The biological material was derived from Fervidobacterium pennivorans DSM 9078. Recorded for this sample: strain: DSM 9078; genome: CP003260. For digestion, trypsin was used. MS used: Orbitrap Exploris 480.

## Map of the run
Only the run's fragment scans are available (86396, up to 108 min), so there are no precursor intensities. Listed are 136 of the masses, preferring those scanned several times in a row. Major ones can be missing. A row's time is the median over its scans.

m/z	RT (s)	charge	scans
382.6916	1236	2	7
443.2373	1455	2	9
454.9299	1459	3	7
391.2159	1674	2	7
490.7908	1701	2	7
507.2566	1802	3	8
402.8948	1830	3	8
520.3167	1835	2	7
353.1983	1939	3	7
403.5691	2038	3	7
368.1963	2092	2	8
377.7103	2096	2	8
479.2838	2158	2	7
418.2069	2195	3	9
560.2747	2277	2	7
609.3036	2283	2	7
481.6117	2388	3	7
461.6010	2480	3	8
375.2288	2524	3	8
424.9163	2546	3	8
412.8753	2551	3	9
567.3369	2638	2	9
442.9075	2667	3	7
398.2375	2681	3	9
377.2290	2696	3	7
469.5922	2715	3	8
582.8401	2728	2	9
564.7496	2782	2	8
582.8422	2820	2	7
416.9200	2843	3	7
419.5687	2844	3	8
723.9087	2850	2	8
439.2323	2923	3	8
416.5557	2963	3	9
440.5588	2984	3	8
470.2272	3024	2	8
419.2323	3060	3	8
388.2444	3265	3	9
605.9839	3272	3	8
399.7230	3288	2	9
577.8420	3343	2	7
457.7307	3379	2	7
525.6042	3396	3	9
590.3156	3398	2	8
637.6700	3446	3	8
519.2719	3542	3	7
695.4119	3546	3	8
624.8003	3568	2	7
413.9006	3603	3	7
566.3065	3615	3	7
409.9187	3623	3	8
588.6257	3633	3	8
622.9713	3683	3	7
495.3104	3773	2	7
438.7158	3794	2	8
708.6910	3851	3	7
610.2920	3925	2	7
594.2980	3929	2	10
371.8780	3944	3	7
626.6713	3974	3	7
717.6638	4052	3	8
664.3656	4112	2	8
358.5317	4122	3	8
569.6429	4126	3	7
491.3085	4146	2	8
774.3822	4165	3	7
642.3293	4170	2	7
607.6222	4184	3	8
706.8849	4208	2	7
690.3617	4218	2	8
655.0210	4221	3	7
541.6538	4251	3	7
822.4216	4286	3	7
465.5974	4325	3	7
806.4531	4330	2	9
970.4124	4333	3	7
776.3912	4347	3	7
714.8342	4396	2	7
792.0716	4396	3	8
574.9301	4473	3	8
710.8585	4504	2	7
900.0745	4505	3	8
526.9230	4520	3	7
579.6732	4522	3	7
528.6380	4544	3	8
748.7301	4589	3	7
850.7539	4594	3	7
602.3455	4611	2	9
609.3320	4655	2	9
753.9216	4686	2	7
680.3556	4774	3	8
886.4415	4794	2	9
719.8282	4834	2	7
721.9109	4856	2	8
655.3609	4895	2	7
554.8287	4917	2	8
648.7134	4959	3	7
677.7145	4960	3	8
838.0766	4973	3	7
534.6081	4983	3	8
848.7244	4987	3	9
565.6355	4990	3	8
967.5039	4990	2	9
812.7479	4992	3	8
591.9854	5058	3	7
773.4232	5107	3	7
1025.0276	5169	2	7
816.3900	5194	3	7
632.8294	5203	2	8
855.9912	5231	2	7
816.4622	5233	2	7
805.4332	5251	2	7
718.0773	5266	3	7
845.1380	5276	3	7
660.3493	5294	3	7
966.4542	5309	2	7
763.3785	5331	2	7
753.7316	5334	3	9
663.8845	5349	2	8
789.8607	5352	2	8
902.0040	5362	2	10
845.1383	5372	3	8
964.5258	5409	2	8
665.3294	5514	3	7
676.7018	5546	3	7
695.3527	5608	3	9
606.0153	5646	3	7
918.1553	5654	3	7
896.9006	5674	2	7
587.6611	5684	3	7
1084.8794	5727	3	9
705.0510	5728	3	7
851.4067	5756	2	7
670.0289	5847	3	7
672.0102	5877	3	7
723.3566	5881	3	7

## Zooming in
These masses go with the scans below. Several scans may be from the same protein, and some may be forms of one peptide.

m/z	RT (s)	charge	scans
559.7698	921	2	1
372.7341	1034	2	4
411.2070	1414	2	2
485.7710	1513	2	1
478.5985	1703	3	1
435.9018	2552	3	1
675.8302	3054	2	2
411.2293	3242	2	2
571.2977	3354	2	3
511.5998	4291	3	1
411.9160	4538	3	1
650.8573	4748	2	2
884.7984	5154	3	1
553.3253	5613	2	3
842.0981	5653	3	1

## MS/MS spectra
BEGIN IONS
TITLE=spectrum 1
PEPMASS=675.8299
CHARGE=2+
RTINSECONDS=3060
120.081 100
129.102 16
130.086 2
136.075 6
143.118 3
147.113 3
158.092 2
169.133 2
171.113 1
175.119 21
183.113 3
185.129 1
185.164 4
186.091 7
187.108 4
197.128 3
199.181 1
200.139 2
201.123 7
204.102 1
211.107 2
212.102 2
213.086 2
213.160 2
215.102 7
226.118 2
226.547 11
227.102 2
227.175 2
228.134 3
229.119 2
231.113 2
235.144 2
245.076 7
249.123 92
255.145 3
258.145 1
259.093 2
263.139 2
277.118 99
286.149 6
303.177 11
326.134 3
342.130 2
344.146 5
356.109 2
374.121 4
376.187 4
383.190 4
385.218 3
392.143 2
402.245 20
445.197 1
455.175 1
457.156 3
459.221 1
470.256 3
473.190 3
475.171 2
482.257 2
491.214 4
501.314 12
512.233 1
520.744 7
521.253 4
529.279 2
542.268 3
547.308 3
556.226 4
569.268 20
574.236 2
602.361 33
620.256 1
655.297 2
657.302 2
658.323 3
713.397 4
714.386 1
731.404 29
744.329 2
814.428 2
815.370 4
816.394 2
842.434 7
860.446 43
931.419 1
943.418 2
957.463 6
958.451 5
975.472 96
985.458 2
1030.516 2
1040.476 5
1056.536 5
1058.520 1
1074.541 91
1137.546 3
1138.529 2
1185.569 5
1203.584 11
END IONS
Annotation: {"y1": 175.119, "y2": 303.177, "y3": 402.245, "y4": 501.314, "y5": 602.361, "y6": 731.404, "y7": 860.446, "y8": 975.472, "y9": 1074.541, "y10": 1203.584, "b2": 277.118, "b3": 376.187, "b4": 491.214, "b5": 620.256, "y1-NH3": 158.092, "y2-NH3": 286.149, "y3-NH3": 385.218, "y6-H2O": 713.397, "y7-H2O": 842.434, "y8-H2O": 957.463, "y8-NH3": 958.451, "y9-H2O": 1056.536, "y10-H2O": 1185.569, "a2": 249.123, "int(TV-H2O)": 183.113, "int(VD-CO)": 187.108, "int(VQ-CO)": 200.139, "int(TV)": 201.123, "int(EV-H2O)": 211.107, "int(VD)": 215.102, "int(VQ)": 228.134, "int(EV)": 229.119, "int(DE)": 245.076, "int(EE)": 259.093, "int(EVD-H2O)": 326.134, "int(EVD)": 344.146, "int(DEE-H2O)": 356.109, "int(DEE)": 374.121, "int(EVDE)": 473.190, "Imm-F": 120.081}
Putative peptide: FEVDEETVVQR
Confidence: high

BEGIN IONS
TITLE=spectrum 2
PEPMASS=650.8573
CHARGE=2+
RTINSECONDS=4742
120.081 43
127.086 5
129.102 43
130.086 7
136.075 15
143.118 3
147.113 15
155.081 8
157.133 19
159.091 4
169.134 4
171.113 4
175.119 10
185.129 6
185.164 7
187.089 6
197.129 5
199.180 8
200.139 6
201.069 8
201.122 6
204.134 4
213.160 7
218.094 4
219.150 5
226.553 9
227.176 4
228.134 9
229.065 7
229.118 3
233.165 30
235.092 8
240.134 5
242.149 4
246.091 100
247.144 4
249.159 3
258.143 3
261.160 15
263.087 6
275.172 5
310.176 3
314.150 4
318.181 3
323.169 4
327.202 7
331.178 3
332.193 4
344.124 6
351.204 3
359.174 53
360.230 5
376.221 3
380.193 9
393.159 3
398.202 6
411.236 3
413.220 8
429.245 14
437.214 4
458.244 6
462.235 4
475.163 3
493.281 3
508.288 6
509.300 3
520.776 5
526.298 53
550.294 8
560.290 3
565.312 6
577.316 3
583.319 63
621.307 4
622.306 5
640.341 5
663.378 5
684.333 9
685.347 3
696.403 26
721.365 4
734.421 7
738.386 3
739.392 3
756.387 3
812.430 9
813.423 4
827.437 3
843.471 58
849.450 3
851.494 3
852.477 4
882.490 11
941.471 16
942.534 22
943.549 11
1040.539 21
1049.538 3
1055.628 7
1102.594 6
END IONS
Annotation: {"y1": 147.113, "y2": 204.134, "y3": 275.172, "y4": 332.193, "y5": 429.245, "y6": 526.298, "y7": 583.319, "y8": 696.403, "y9": 843.471, "y10": 942.534, "y11": 1055.628, "b2": 246.091, "b3": 359.174, "b4": 458.244, "y1-H2O": 129.102, "y1-NH3": 130.086, "y3-NH3": 258.143, "b2-NH3": 229.065, "a2": 218.094, "a3": 331.178, "int(GP-CO)": 127.086, "int(LG-CO)": 143.118, "int(GP)": 155.081, "int(LG)": 171.113, "int(LV-CO)": 185.164, "int(NL-CO)": 200.139, "int(LV)": 213.160, "int(VF-CO)": 219.150, "int(NL)": 228.134, "int(FL-CO)": 233.165, "int(VF)": 247.144, "int(FL)": 261.160, "int(FLG)": 318.181, "int(PPGA)": 323.169, "int(NLV)": 327.202, "int(LVF)": 360.230, "int(PPGAG)": 380.193, "Imm-F": 120.081}
Putative peptide: MNLVFLGPPGAGK
Confidence: high

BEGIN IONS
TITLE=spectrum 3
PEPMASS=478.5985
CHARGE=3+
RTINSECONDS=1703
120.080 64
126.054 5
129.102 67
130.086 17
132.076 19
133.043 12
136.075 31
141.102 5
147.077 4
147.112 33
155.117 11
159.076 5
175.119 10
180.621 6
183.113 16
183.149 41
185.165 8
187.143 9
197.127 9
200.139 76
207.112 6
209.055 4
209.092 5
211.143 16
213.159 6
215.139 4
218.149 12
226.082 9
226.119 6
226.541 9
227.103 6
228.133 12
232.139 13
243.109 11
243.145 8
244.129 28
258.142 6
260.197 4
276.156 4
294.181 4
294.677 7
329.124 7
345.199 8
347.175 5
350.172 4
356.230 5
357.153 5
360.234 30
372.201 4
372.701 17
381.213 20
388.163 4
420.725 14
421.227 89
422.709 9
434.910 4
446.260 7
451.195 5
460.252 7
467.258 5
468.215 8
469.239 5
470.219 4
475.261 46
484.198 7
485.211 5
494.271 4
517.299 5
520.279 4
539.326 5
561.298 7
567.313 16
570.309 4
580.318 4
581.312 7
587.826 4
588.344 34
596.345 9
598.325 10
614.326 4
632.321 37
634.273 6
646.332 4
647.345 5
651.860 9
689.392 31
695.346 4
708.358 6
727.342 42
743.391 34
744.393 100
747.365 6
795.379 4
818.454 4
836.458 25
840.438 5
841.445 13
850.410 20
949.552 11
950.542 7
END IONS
Annotation: {"y1": 147.112, "y3": 360.234, "y3²⁺": 180.621, "y4": 475.261, "y5": 588.344, "y5²⁺": 294.677, "y6": 689.392, "y6²⁺": 345.199, "y7": 836.458, "y8": 949.552, "y9²⁺": 539.326, "y10²⁺": 596.345, "b2": 243.109, "b3": 357.153, "b5": 598.325, "y1-H2O": 129.102, "y1-NH3": 130.086, "y7-H2O": 818.454, "y10-NH3²⁺": 587.826, "y11-NH3²⁺": 651.860, "b2-NH3": 226.082, "b4-NH3": 468.215, "b5-H2O": 580.318, "b5-NH3": 581.312, "int(NKL)": 356.230, "Imm-F": 120.080}
Putative peptide: NQNKLFTLDGRK
Confidence: high

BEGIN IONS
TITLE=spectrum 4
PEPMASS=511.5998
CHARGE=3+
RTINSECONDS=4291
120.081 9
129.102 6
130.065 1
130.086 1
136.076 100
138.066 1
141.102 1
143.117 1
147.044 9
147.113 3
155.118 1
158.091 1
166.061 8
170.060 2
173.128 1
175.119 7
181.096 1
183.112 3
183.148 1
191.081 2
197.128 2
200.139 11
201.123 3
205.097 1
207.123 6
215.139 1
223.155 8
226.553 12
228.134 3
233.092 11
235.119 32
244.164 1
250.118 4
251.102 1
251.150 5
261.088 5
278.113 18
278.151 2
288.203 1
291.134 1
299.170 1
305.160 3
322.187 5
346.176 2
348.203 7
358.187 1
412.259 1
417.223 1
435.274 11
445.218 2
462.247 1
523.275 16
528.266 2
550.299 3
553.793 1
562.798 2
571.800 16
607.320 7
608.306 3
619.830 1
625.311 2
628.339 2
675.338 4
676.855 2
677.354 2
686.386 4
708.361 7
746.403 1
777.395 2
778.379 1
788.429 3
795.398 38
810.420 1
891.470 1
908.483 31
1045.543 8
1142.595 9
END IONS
Annotation: {"y1": 175.119, "y2": 322.187, "y3": 435.274, "y4": 550.299, "y5": 607.320, "y6": 708.361, "y7": 795.398, "y8": 908.483, "y9": 1045.543, "y9²⁺": 523.275, "y10": 1142.595, "y10²⁺": 571.800, "y11²⁺": 628.339, "b2": 278.113, "b5": 625.311, "y1-NH3": 158.091, "y2-NH3": 305.160, "y6-NH3²⁺": 346.176, "y7-H2O": 777.395, "y7-NH3": 778.379, "y10-H2O²⁺": 562.798, "y11-NH3²⁺": 619.830, "y12-NH3²⁺": 676.855, "b2-NH3": 261.088, "a2": 250.118, "int(IS-CO)": 173.128, "int(IS-H2O)": 183.112, "int(NI-CO)": 200.139, "int(IS)": 201.123, "int(PH-CO)": 207.123, "int(HI-CO)": 223.155, "int(NI)": 228.134, "int(PH)": 235.119, "int(HI)": 251.150, "int(IPH)": 348.203, "int(NIPH)": 462.247, "Imm-F": 120.081, "Imm-Y": 136.076, "y12-NH3²⁺ iso1": 677.354}
Putative peptide: YNIPHISTGDIFR
Confidence: high

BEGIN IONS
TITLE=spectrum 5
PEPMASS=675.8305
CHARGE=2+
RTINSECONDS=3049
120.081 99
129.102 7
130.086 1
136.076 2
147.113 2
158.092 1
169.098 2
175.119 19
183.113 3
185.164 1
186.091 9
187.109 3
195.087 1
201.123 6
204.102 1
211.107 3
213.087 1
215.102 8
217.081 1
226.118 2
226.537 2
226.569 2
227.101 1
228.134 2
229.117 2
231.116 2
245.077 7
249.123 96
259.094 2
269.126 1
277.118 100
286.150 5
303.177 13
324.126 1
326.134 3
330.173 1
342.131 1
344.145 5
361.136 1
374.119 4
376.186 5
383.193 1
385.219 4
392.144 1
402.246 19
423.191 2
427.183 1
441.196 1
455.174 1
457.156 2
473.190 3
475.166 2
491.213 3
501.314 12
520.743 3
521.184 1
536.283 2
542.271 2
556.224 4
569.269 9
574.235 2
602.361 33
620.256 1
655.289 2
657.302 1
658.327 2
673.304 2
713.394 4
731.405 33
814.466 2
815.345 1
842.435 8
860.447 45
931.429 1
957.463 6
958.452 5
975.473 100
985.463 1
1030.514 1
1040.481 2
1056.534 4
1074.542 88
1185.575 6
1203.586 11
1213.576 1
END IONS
Same precursor as scan 1 and at about the same time. Recurring here: scan 1's y3, y4, y5, y6, y7, y8, y9 and y10.
Annotation: {"y1": 175.119, "y2": 303.177, "y3": 402.246, "y4": 501.314, "y5": 602.361, "y6": 731.405, "y7": 860.447, "y8": 975.473, "y9": 1074.542, "y10": 1203.586, "b2": 277.118, "b3": 376.186, "b4": 491.213, "b5": 620.256, "y1-NH3": 158.092, "y2-NH3": 286.150, "y3-NH3": 385.219, "y6-H2O": 713.394, "y7-H2O": 842.435, "y8-H2O": 957.463, "y8-NH3": 958.452, "y9-H2O": 1056.534, "y10-H2O": 1185.575, "a2": 249.123, "int(TV-H2O)": 183.113, "int(VD-CO)": 187.109, "int(TV)": 201.123, "int(EV-H2O)": 211.107, "int(VD)": 215.102, "int(DE-CO)": 217.081, "int(VQ)": 228.134, "int(EV)": 229.117, "int(DE)": 245.077, "int(EE)": 259.094, "int(EVD-H2O)": 326.134, "int(EVD)": 344.145, "int(DEE)": 374.119, "int(EVDE)": 473.190, "int(DEET)": 475.166, "Imm-F": 120.081}
Putative peptide: FEVDEETVVQR
Confidence: high

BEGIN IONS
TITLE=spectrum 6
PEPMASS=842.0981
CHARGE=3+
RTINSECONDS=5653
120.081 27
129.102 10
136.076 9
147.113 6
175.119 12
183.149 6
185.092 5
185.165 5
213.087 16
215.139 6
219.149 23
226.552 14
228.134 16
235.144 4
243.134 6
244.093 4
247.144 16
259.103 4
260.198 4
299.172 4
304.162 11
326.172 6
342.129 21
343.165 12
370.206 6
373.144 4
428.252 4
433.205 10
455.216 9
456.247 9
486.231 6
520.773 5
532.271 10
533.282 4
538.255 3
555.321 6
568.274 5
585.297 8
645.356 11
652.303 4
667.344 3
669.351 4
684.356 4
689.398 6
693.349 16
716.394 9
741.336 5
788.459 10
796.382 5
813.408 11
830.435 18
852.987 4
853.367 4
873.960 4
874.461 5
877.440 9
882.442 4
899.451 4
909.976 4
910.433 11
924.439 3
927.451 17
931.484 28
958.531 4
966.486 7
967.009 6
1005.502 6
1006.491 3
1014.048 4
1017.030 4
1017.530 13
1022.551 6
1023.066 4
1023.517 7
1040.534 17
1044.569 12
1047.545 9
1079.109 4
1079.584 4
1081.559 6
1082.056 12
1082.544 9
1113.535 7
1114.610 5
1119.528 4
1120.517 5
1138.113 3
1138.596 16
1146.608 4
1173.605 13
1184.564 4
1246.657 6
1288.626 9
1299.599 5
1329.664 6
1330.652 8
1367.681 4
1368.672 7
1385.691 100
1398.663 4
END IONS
Annotation: {"y1": 175.119, "y2": 304.162, "y3": 433.205, "y4": 532.271, "y5": 645.356, "y6": 716.394, "y7": 830.435, "y8": 931.484, "y9": 1044.569, "y10": 1173.605, "y11": 1288.626, "y12": 1385.691, "y12²⁺": 693.349, "b2": 228.134, "b3": 343.165, "b4": 456.247, "b6": 669.351, "b8": 813.408, "b9": 927.451, "b10": 1040.534, "y12-H2O": 1367.681, "y12-NH3": 1368.672, "b8-NH3": 796.382, "b9-NH3": 910.433, "b10-NH3": 1023.517, "a4": 428.252, "a9": 899.451, "int(PD-CO)": 185.092, "int(PD)": 213.087, "int(LT)": 215.139, "int(EL)": 243.134, "int(QD)": 244.093, "int(NSG)": 259.103, "int(NAL)": 299.172, "int(PDE)": 342.129, "int(NSGN)": 373.144, "int(PDEL)": 455.216}
Putative peptide: VQDIVNSGNLVPDELTNALVEER
Confidence: high

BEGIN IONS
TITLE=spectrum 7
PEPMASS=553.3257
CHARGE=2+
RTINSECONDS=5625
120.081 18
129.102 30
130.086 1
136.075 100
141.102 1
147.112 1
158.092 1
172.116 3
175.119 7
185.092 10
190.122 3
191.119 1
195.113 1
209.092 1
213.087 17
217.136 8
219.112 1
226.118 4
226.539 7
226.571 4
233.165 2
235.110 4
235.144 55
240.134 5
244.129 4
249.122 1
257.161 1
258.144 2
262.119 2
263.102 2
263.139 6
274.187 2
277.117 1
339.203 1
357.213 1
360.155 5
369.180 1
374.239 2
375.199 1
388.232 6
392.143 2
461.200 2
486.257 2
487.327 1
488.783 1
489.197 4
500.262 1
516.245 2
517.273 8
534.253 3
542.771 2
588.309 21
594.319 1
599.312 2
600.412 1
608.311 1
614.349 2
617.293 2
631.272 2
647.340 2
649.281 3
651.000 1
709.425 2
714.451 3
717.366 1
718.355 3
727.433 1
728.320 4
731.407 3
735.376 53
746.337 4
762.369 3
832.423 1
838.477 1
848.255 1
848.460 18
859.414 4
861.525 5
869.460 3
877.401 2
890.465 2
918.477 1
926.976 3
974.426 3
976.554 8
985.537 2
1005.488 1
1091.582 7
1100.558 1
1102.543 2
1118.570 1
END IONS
Annotation: {"y1": 147.112, "y4": 374.239, "y5": 487.327, "y6": 600.412, "y7": 714.451, "y8": 861.525, "y1-H2O": 129.102, "y1-NH3": 130.086, "y4-NH3": 357.213, "a2": 217.136, "Imm-F": 120.081}
Putative peptide: MLFNILGGIK
Confidence: fairly high

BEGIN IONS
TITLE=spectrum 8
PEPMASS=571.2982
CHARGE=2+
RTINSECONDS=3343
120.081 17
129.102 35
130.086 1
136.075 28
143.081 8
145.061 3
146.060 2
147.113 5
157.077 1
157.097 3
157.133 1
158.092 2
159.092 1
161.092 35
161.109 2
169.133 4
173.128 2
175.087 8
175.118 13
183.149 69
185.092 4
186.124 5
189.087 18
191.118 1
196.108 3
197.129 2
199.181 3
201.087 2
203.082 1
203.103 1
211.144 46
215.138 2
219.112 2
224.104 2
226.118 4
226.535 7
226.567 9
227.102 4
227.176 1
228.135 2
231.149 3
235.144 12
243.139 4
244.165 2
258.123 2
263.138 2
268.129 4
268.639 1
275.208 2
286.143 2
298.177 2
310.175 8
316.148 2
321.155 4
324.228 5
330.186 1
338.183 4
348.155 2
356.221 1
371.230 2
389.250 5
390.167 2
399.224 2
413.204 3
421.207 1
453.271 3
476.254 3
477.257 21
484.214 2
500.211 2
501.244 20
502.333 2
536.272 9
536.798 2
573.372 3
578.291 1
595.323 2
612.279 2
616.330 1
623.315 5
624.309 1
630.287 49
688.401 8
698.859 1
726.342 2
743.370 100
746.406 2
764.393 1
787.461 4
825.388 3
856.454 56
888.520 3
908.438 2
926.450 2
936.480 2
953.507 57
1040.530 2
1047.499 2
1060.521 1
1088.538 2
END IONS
Annotation: {"y1": 175.118, "y2": 338.183, "y3": 501.244, "y4": 630.287, "y5": 743.370, "y6": 856.454, "y7": 953.507, "y7²⁺": 477.257, "y8": 1040.530, "b2": 189.087, "b4": 399.224, "y1-NH3": 158.092, "y2-NH3": 321.155, "y3-NH3": 484.214, "y4-H2O": 612.279, "y5-NH3": 726.342, "y7-NH3": 936.480, "b3-H2O": 268.129, "a2": 161.092, "a4": 371.230, "int(SP-CO)": 157.097, "int(PL-CO)": 183.149, "int(SP)": 185.092, "int(LI-CO)": 199.181, "int(PL)": 211.144, "int(LI)": 227.176, "int(SPL)": 298.177, "int(PLI)": 324.228, "int(PLIE)": 453.271, "int(PLIEY)": 616.330, "Imm-Y": 136.075}
Putative peptide: TSPLIEYYR
Confidence: high

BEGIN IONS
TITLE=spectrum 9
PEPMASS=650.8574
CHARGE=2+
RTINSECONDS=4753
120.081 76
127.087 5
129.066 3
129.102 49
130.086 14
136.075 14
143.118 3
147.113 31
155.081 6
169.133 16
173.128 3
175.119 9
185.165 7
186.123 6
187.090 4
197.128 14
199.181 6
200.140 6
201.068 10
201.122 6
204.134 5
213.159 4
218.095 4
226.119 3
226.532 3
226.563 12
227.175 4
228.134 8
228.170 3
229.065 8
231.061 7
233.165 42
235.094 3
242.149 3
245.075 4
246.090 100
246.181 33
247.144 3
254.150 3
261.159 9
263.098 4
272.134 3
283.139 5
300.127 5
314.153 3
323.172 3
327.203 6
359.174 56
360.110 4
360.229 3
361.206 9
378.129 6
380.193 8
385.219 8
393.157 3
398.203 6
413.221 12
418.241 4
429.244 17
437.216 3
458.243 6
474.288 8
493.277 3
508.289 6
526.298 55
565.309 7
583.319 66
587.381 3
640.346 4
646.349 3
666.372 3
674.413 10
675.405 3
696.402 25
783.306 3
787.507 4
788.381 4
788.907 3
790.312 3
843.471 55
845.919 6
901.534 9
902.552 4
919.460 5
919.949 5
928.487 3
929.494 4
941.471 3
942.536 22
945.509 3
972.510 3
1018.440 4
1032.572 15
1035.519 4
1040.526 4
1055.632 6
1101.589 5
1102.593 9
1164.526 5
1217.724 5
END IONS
Same precursor as scan 2 and at about the same time. Recurring here: that scan's y2, y5, y6, y7, y8, y9, y10 and y11.
Annotation: {"y1": 147.113, "y2": 204.134, "y5": 429.244, "y6": 526.298, "y7": 583.319, "y8": 696.402, "y9": 843.471, "y10": 942.536, "y11": 1055.632, "b2": 246.090, "b3": 359.174, "b4": 458.243, "y1-H2O": 129.102, "y1-NH3": 130.086, "y2-H2O": 186.123, "b2-NH3": 229.065, "a2": 218.095, "int(GP-CO)": 127.087, "int(GA)": 129.066, "int(GP)": 155.081, "int(LV-CO)": 185.165, "int(NL-CO)": 200.140, "int(LV)": 213.159, "int(PGA)": 226.119, "int(NL)": 228.134, "int(VF)": 247.144, "int(PGAG)": 283.139, "int(PPGA)": 323.172, "int(NLV)": 327.203, "int(LVF)": 360.229, "int(PPGAG)": 380.193, "Imm-F": 120.081}
Putative peptide: MNLVFLGPPGAGK
Confidence: high
Another precursor seems to contribute: IFDDENGKMNLSLLDVK [z=3] - y2 246.181, b2 261.159, y3 361.206, y4 474.288, y8 901.534, y9 1032.572

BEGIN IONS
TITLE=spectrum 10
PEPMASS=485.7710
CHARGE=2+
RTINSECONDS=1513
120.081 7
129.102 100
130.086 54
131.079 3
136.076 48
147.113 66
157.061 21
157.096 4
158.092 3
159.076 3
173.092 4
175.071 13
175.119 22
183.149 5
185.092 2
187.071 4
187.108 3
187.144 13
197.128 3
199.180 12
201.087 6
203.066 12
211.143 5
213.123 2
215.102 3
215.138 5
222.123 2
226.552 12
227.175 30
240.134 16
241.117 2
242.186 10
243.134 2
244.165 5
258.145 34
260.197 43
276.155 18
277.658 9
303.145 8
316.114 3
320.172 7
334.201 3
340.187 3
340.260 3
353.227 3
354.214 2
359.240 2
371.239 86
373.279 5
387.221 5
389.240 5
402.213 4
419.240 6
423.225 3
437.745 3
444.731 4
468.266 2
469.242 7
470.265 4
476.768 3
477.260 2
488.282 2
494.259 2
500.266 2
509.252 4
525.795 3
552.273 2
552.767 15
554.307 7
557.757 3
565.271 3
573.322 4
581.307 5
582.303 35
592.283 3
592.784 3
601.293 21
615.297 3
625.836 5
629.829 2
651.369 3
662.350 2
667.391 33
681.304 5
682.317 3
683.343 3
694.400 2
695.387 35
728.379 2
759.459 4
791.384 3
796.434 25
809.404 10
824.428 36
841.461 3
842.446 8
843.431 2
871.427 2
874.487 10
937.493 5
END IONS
Annotation: {"y1": 147.113, "y2": 276.155, "y3": 389.240, "y5": 651.369, "b2": 320.172, "b3": 419.240, "b4": 582.303, "b5": 695.387, "b6": 824.428, "y1-H2O": 129.102, "y1-NH3": 130.086, "y2-H2O": 258.145, "b2-NH3": 303.145, "b3-NH3": 402.213, "b4-NH3": 565.271, "a4": 554.307, "a5": 667.391, "a6": 796.434, "precursor-H2O²⁺": 476.768, "precursor-NH3²⁺": 477.260, "Imm-Y": 136.076}
Putative peptide: YRVYIEK
Confidence: high

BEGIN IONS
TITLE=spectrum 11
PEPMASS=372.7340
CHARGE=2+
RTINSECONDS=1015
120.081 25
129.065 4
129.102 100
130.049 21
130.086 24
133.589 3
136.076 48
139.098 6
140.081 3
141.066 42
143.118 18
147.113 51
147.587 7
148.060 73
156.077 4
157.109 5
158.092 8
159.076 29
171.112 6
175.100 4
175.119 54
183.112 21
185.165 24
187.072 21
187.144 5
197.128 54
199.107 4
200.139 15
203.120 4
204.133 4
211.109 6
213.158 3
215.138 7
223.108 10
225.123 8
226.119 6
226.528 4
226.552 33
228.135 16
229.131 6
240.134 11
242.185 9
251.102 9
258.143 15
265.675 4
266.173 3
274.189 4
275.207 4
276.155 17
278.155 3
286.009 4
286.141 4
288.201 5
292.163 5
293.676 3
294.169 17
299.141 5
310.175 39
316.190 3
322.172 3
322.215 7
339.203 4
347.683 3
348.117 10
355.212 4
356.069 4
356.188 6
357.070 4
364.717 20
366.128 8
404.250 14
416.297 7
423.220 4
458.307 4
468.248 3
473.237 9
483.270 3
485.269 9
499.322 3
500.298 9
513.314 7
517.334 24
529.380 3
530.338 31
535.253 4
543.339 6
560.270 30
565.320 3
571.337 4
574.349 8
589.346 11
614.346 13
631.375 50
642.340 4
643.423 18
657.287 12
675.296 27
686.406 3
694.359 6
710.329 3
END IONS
Annotation: {"y1": 147.113, "y2": 275.207, "y3": 404.250, "y4": 517.334, "y5": 574.349, "y6": 631.375, "y6²⁺": 316.190, "b2": 171.112, "b3": 228.135, "y1-H2O": 129.102, "y1-NH3": 130.086, "y4-H2O": 499.322, "y6-NH3": 614.346, "a2": 143.118, "a3": 200.139}
Putative peptide: LGGIEKK
Confidence: high

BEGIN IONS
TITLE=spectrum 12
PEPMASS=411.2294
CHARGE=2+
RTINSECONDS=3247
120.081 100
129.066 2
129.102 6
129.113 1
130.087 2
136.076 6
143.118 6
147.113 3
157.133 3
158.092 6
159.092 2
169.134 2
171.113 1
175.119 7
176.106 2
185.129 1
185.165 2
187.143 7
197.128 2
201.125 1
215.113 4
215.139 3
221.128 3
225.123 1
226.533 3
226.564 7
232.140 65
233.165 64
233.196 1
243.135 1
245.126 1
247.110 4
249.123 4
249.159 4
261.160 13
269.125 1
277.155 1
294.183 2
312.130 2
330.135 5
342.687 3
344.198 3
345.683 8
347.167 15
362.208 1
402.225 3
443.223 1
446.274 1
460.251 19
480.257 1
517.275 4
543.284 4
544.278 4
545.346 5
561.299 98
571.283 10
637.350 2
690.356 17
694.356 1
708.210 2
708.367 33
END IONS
Annotation: {"y1": 175.119, "y2": 232.140, "y3": 347.167, "y4": 460.251, "y5": 561.299, "y6": 708.367, "b2": 261.160, "b3": 362.208, "y1-NH3": 158.092, "y2-NH3": 215.113, "y4-NH3": 443.223, "y5-H2O": 543.284, "y5-NH3": 544.278, "y6-H2O": 690.356, "y6-H2O²⁺": 345.683, "b3-H2O": 344.198, "a2": 233.165, "precursor-H2O²⁺": 402.225, "int(TL-CO)": 187.143, "int(TL-H2O)": 197.128, "int(TL)": 215.139, "int(FT-CO)": 221.128, "int(FT)": 249.123, "Imm-F": 120.081, "Imm-R": 129.113}
Putative peptide: LFTLDGR
Confidence: high

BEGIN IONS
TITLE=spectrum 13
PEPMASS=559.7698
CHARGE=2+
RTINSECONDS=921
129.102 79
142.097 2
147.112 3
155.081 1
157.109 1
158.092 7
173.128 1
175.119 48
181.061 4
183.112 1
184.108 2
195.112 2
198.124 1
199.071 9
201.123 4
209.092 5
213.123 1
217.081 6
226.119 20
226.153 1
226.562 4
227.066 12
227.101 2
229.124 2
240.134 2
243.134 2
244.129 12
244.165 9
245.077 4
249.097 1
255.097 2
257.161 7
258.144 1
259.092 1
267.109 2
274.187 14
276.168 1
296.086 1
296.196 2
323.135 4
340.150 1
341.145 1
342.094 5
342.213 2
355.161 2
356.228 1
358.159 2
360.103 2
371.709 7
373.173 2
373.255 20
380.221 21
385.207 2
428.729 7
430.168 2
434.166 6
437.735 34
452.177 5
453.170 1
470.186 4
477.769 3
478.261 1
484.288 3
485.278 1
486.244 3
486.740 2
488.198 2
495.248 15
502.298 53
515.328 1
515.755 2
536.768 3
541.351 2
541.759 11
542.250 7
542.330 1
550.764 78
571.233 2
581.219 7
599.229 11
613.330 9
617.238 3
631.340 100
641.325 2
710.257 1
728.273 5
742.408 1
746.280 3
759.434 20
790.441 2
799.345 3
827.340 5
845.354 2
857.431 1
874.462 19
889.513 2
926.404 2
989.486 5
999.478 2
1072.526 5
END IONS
Annotation: {"y1": 175.119, "y2": 274.187, "y3": 373.255, "y4": 502.298, "y5": 631.340, "y6": 759.434, "y6²⁺": 380.221, "y7": 874.462, "y7²⁺": 437.735, "y8": 989.486, "y8²⁺": 495.248, "b2": 245.077, "b3": 360.103, "b4": 488.198, "b5": 617.238, "b6": 746.280, "b7": 845.354, "y1-H2O": 157.109, "y1-NH3": 158.092, "y2-NH3": 257.161, "y3-NH3": 356.228, "y4-H2O": 484.288, "y5-H2O": 613.330, "y6-NH3": 742.408, "y6-NH3²⁺": 371.709, "y7-NH3": 857.431, "y7-H2O²⁺": 428.729, "y8-H2O²⁺": 486.244, "y8-NH3²⁺": 486.740, "b2-H2O": 227.066, "b3-H2O": 342.094, "b4-H2O": 470.186, "b5-H2O": 599.229, "b6-H2O": 728.273, "b7-H2O": 827.340, "b8-H2O": 926.404, "a2": 217.081, "precursor-H2O²⁺": 550.764, "int(KE-H2O)": 240.134, "int(DK)": 244.129, "int(KE)": 258.144, "int(EE)": 259.092, "int(EEV-H2O)": 340.150, "int(DKE-H2O)": 355.161, "int(EEV)": 358.159, "int(DKE)": 373.173}
Putative peptide: EDDKEEVVR
Confidence: high

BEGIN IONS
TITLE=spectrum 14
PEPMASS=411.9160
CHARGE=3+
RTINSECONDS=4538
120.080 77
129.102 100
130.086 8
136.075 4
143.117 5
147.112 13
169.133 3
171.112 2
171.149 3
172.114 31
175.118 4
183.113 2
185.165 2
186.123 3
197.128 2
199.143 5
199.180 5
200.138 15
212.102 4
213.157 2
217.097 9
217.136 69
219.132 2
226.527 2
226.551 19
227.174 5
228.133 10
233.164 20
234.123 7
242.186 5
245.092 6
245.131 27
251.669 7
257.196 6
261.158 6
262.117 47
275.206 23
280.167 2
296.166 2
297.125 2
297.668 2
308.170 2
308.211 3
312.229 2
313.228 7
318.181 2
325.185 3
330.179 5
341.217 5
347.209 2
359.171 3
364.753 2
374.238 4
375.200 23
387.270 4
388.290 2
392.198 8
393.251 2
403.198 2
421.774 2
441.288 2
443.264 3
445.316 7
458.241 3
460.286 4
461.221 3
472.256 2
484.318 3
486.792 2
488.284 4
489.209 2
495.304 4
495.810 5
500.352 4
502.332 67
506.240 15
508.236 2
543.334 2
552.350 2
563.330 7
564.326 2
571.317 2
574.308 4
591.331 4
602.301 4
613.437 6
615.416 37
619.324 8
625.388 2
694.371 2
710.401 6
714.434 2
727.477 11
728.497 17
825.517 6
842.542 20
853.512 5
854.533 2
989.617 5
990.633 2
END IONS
Against scan 7, the neutral mass is about 128.09 Da heavier. Recurring here: scan 7's y1. Moved by the same mass: scan 7's y4 to 502.332 (y5 here), y5 to 615.416 (y6 here), y6 to 728.497 (y7 here), y7 to 842.542 (y8 here), y8 to 989.617 (y9 here).
Annotation: {"y1": 147.112, "y2": 275.206, "y3": 388.290, "y5": 502.332, "y5²⁺": 251.669, "y6": 615.416, "y6²⁺": 308.211, "y7": 728.497, "y7²⁺": 364.753, "y8": 842.542, "y8²⁺": 421.774, "y9": 989.617, "y9²⁺": 495.304, "b2": 245.131, "b3": 392.198, "b4": 506.240, "b5": 619.324, "y1-H2O": 129.102, "y1-NH3": 130.086, "y2-H2O": 257.196, "y8-NH3": 825.517, "y9-NH3²⁺": 486.792, "y10-NH3²⁺": 543.334, "b4-NH3": 489.209, "b5-NH3": 602.301, "a2": 217.136, "a5": 591.331, "int(LG-CO)": 143.117, "int(LG)": 171.112, "int(IL-CO)": 199.180, "int(NI-CO)": 200.138, "int(IL)": 227.174, "int(NI)": 228.133, "int(LF-CO)": 233.164, "int(FN-CO)": 234.123, "int(IK)": 242.186, "int(LF)": 261.158, "int(FN)": 262.117, "int(NIL)": 341.217, "int(LFN)": 375.200, "int(LFNI)": 488.284, "Imm-F": 120.080}
Putative peptide: MLFNILGGIKK
Confidence: high

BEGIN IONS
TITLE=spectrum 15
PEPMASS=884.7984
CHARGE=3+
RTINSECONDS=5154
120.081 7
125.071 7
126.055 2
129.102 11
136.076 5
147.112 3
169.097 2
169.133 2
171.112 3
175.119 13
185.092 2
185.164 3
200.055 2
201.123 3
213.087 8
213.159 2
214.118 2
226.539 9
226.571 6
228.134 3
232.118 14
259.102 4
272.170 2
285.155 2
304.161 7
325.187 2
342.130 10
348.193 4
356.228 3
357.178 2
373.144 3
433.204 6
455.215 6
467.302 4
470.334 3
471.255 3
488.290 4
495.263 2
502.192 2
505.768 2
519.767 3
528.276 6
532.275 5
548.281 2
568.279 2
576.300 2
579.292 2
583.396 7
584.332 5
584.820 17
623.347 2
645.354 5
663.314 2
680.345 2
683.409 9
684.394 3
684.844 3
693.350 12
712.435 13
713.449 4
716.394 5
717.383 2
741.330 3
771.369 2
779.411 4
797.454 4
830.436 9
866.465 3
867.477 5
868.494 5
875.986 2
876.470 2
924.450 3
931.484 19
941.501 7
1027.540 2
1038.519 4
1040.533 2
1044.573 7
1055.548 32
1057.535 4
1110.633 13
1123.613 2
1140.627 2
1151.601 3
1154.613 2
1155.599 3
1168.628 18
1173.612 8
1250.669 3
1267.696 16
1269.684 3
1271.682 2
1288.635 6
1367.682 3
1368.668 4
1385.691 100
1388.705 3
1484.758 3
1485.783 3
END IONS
Relative to scan 6, the neutral mass is about 128.10 Da heavier. Recurring here: scan 6's y6, y7, y8, y9, y10, y11, y12 and y12²⁺. Shifted by that mass: scan 6's b2 to 356.228 (b3 here), b3 to 471.255 (b4 here), b6 to 797.454 (b7 here), b8 to 941.501 (b9 here), b9 to 1055.548 (b10 here).
Annotation: {"y1": 175.119, "y2": 304.161, "y3": 433.204, "y4": 532.275, "y5": 645.354, "y6": 716.394, "y7": 830.436, "y8": 931.484, "y9": 1044.573, "y10": 1173.612, "y11": 1288.635, "y12": 1385.691, "y12²⁺": 693.350, "y13": 1484.758, "b3": 356.228, "b4": 471.255, "b5": 584.332, "b6": 683.409, "b7": 797.454, "b9": 941.501, "b10": 1055.548, "b10²⁺": 528.276, "b11": 1168.628, "b11²⁺": 584.820, "b12": 1267.696, "y9-NH3": 1027.540, "y10-H2O": 1155.599, "y12-H2O": 1367.682, "y12-NH3": 1368.668, "y12-NH3²⁺": 684.844, "b8-H2O": 866.465, "b10-NH3": 1038.519, "b10-NH3²⁺": 519.767, "b11-NH3": 1151.601, "b11-NH3²⁺": 576.300, "b12-NH3": 1250.669, "int(PD-CO)": 185.092, "int(IV-CO)": 185.164, "int(PD)": 213.087, "int(IV)": 213.159, "int(VN)": 214.118, "int(VQ)": 228.134, "int(NSG)": 259.102, "int(GNL)": 285.155, "int(PDE)": 342.130, "int(QDI)": 357.178, "int(NSGN)": 373.144, "int(PDEL)": 455.215}
Putative peptide: KVQDIVNSGNLVPDELTNALVEER
Confidence: high

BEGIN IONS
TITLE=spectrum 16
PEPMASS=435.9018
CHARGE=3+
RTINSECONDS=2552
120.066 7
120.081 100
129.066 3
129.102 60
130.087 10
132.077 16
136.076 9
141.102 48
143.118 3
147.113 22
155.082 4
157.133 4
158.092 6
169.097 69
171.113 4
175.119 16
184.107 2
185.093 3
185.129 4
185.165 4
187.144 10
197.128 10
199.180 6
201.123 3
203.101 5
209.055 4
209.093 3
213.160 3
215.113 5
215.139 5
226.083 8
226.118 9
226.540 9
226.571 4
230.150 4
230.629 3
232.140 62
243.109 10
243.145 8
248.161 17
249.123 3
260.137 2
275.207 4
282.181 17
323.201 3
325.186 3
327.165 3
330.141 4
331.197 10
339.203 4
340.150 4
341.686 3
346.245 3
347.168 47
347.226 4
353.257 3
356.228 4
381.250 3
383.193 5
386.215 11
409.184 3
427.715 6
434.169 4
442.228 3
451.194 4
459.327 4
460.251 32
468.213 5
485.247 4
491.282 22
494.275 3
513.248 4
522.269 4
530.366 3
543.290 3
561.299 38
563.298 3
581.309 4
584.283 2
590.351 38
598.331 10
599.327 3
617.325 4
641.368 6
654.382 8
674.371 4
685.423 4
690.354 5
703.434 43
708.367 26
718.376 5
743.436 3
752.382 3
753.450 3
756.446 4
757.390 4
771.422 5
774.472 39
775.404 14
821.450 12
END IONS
Compared with scan 3, this peptide measures about 128.09 Da lighter. Shared peaks include scan 3's b2 and b5. Shifted by that mass, divided by the ion's charge: scan 3's y3 to 232.140 (y2 here), y4 to 347.168 (y3 here), y5 to 460.251 (y4 here), y5²⁺ to 230.629 (y4²⁺ here), y6 to 561.299 (y5 here).
Annotation: {"y1": 175.119, "y2": 232.140, "y3": 347.168, "y4": 460.251, "y4²⁺": 230.629, "y5": 561.299, "y6": 708.367, "y7": 821.450, "b2": 243.109, "b4": 485.247, "b5": 598.331, "y1-NH3": 158.092, "y3-NH3": 330.141, "y5-H2O": 543.290, "y6-H2O": 690.354, "b2-NH3": 226.083, "b5-NH3": 581.309, "a2": 215.113, "int(NKL)": 356.228, "Imm-F": 120.081}
Putative peptide: NQNKLFTLDGR
Confidence: high

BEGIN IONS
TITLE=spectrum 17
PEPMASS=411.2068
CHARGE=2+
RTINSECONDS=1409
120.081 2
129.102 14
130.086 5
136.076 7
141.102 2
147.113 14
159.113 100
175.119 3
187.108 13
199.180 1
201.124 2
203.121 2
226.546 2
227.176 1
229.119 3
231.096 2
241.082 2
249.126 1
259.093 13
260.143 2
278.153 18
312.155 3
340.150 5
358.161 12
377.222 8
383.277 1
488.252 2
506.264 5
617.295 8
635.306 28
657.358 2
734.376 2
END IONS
Annotation: {"y1": 147.113, "y2": 278.153, "y3": 377.222, "y4": 506.264, "y5": 635.306, "y6": 734.376, "b2": 187.108, "y1-H2O": 129.102, "y1-NH3": 130.086, "y2-H2O": 260.143, "y4-H2O": 488.252, "y5-H2O": 617.295, "a2": 159.113, "int(VE-CO)": 201.124, "int(VE)": 229.119, "int(EE-CO)": 231.096, "int(EE-H2O)": 241.082, "int(EE)": 259.093, "int(VEE-H2O)": 340.150, "int(VEE)": 358.161}
Putative peptide: SVEEVMK
Confidence: high

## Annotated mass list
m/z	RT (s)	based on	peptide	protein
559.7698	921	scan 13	EDDKEEVVR	adk
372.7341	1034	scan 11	LGGIEKK	a variant or close relative of adk
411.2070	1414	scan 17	SVEEVMK	adk
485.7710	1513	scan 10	YRVYIEK	adk
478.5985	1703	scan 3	NQNKLFTLDGRK	adk
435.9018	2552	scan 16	NQNKLFTLDGR	adk
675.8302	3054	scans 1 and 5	FEVDEETVVQR	adk
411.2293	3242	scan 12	LFTLDGR	adk
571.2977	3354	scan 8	TSPLIEYYR	adk
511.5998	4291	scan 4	YNIPHISTGDIFR	adk
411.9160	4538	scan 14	MLFNILGGIKK	adk
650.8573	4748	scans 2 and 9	MNLVFLGPPGAGK	adk
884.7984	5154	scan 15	KVQDIVNSGNLVPDELTNALVEER	adk
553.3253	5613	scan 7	MLFNILGGIK	adk
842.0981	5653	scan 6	VQDIVNSGNLVPDELTNALVEER	adk

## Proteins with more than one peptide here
- Scans 1, 2, 3, 4, 5, 6, 7, 8, 9, 10, 11, 12, 13, 14, 15, 16 and 17: 15 peptides of Adenylate kinase (adk, H9UD76) or of its close relatives.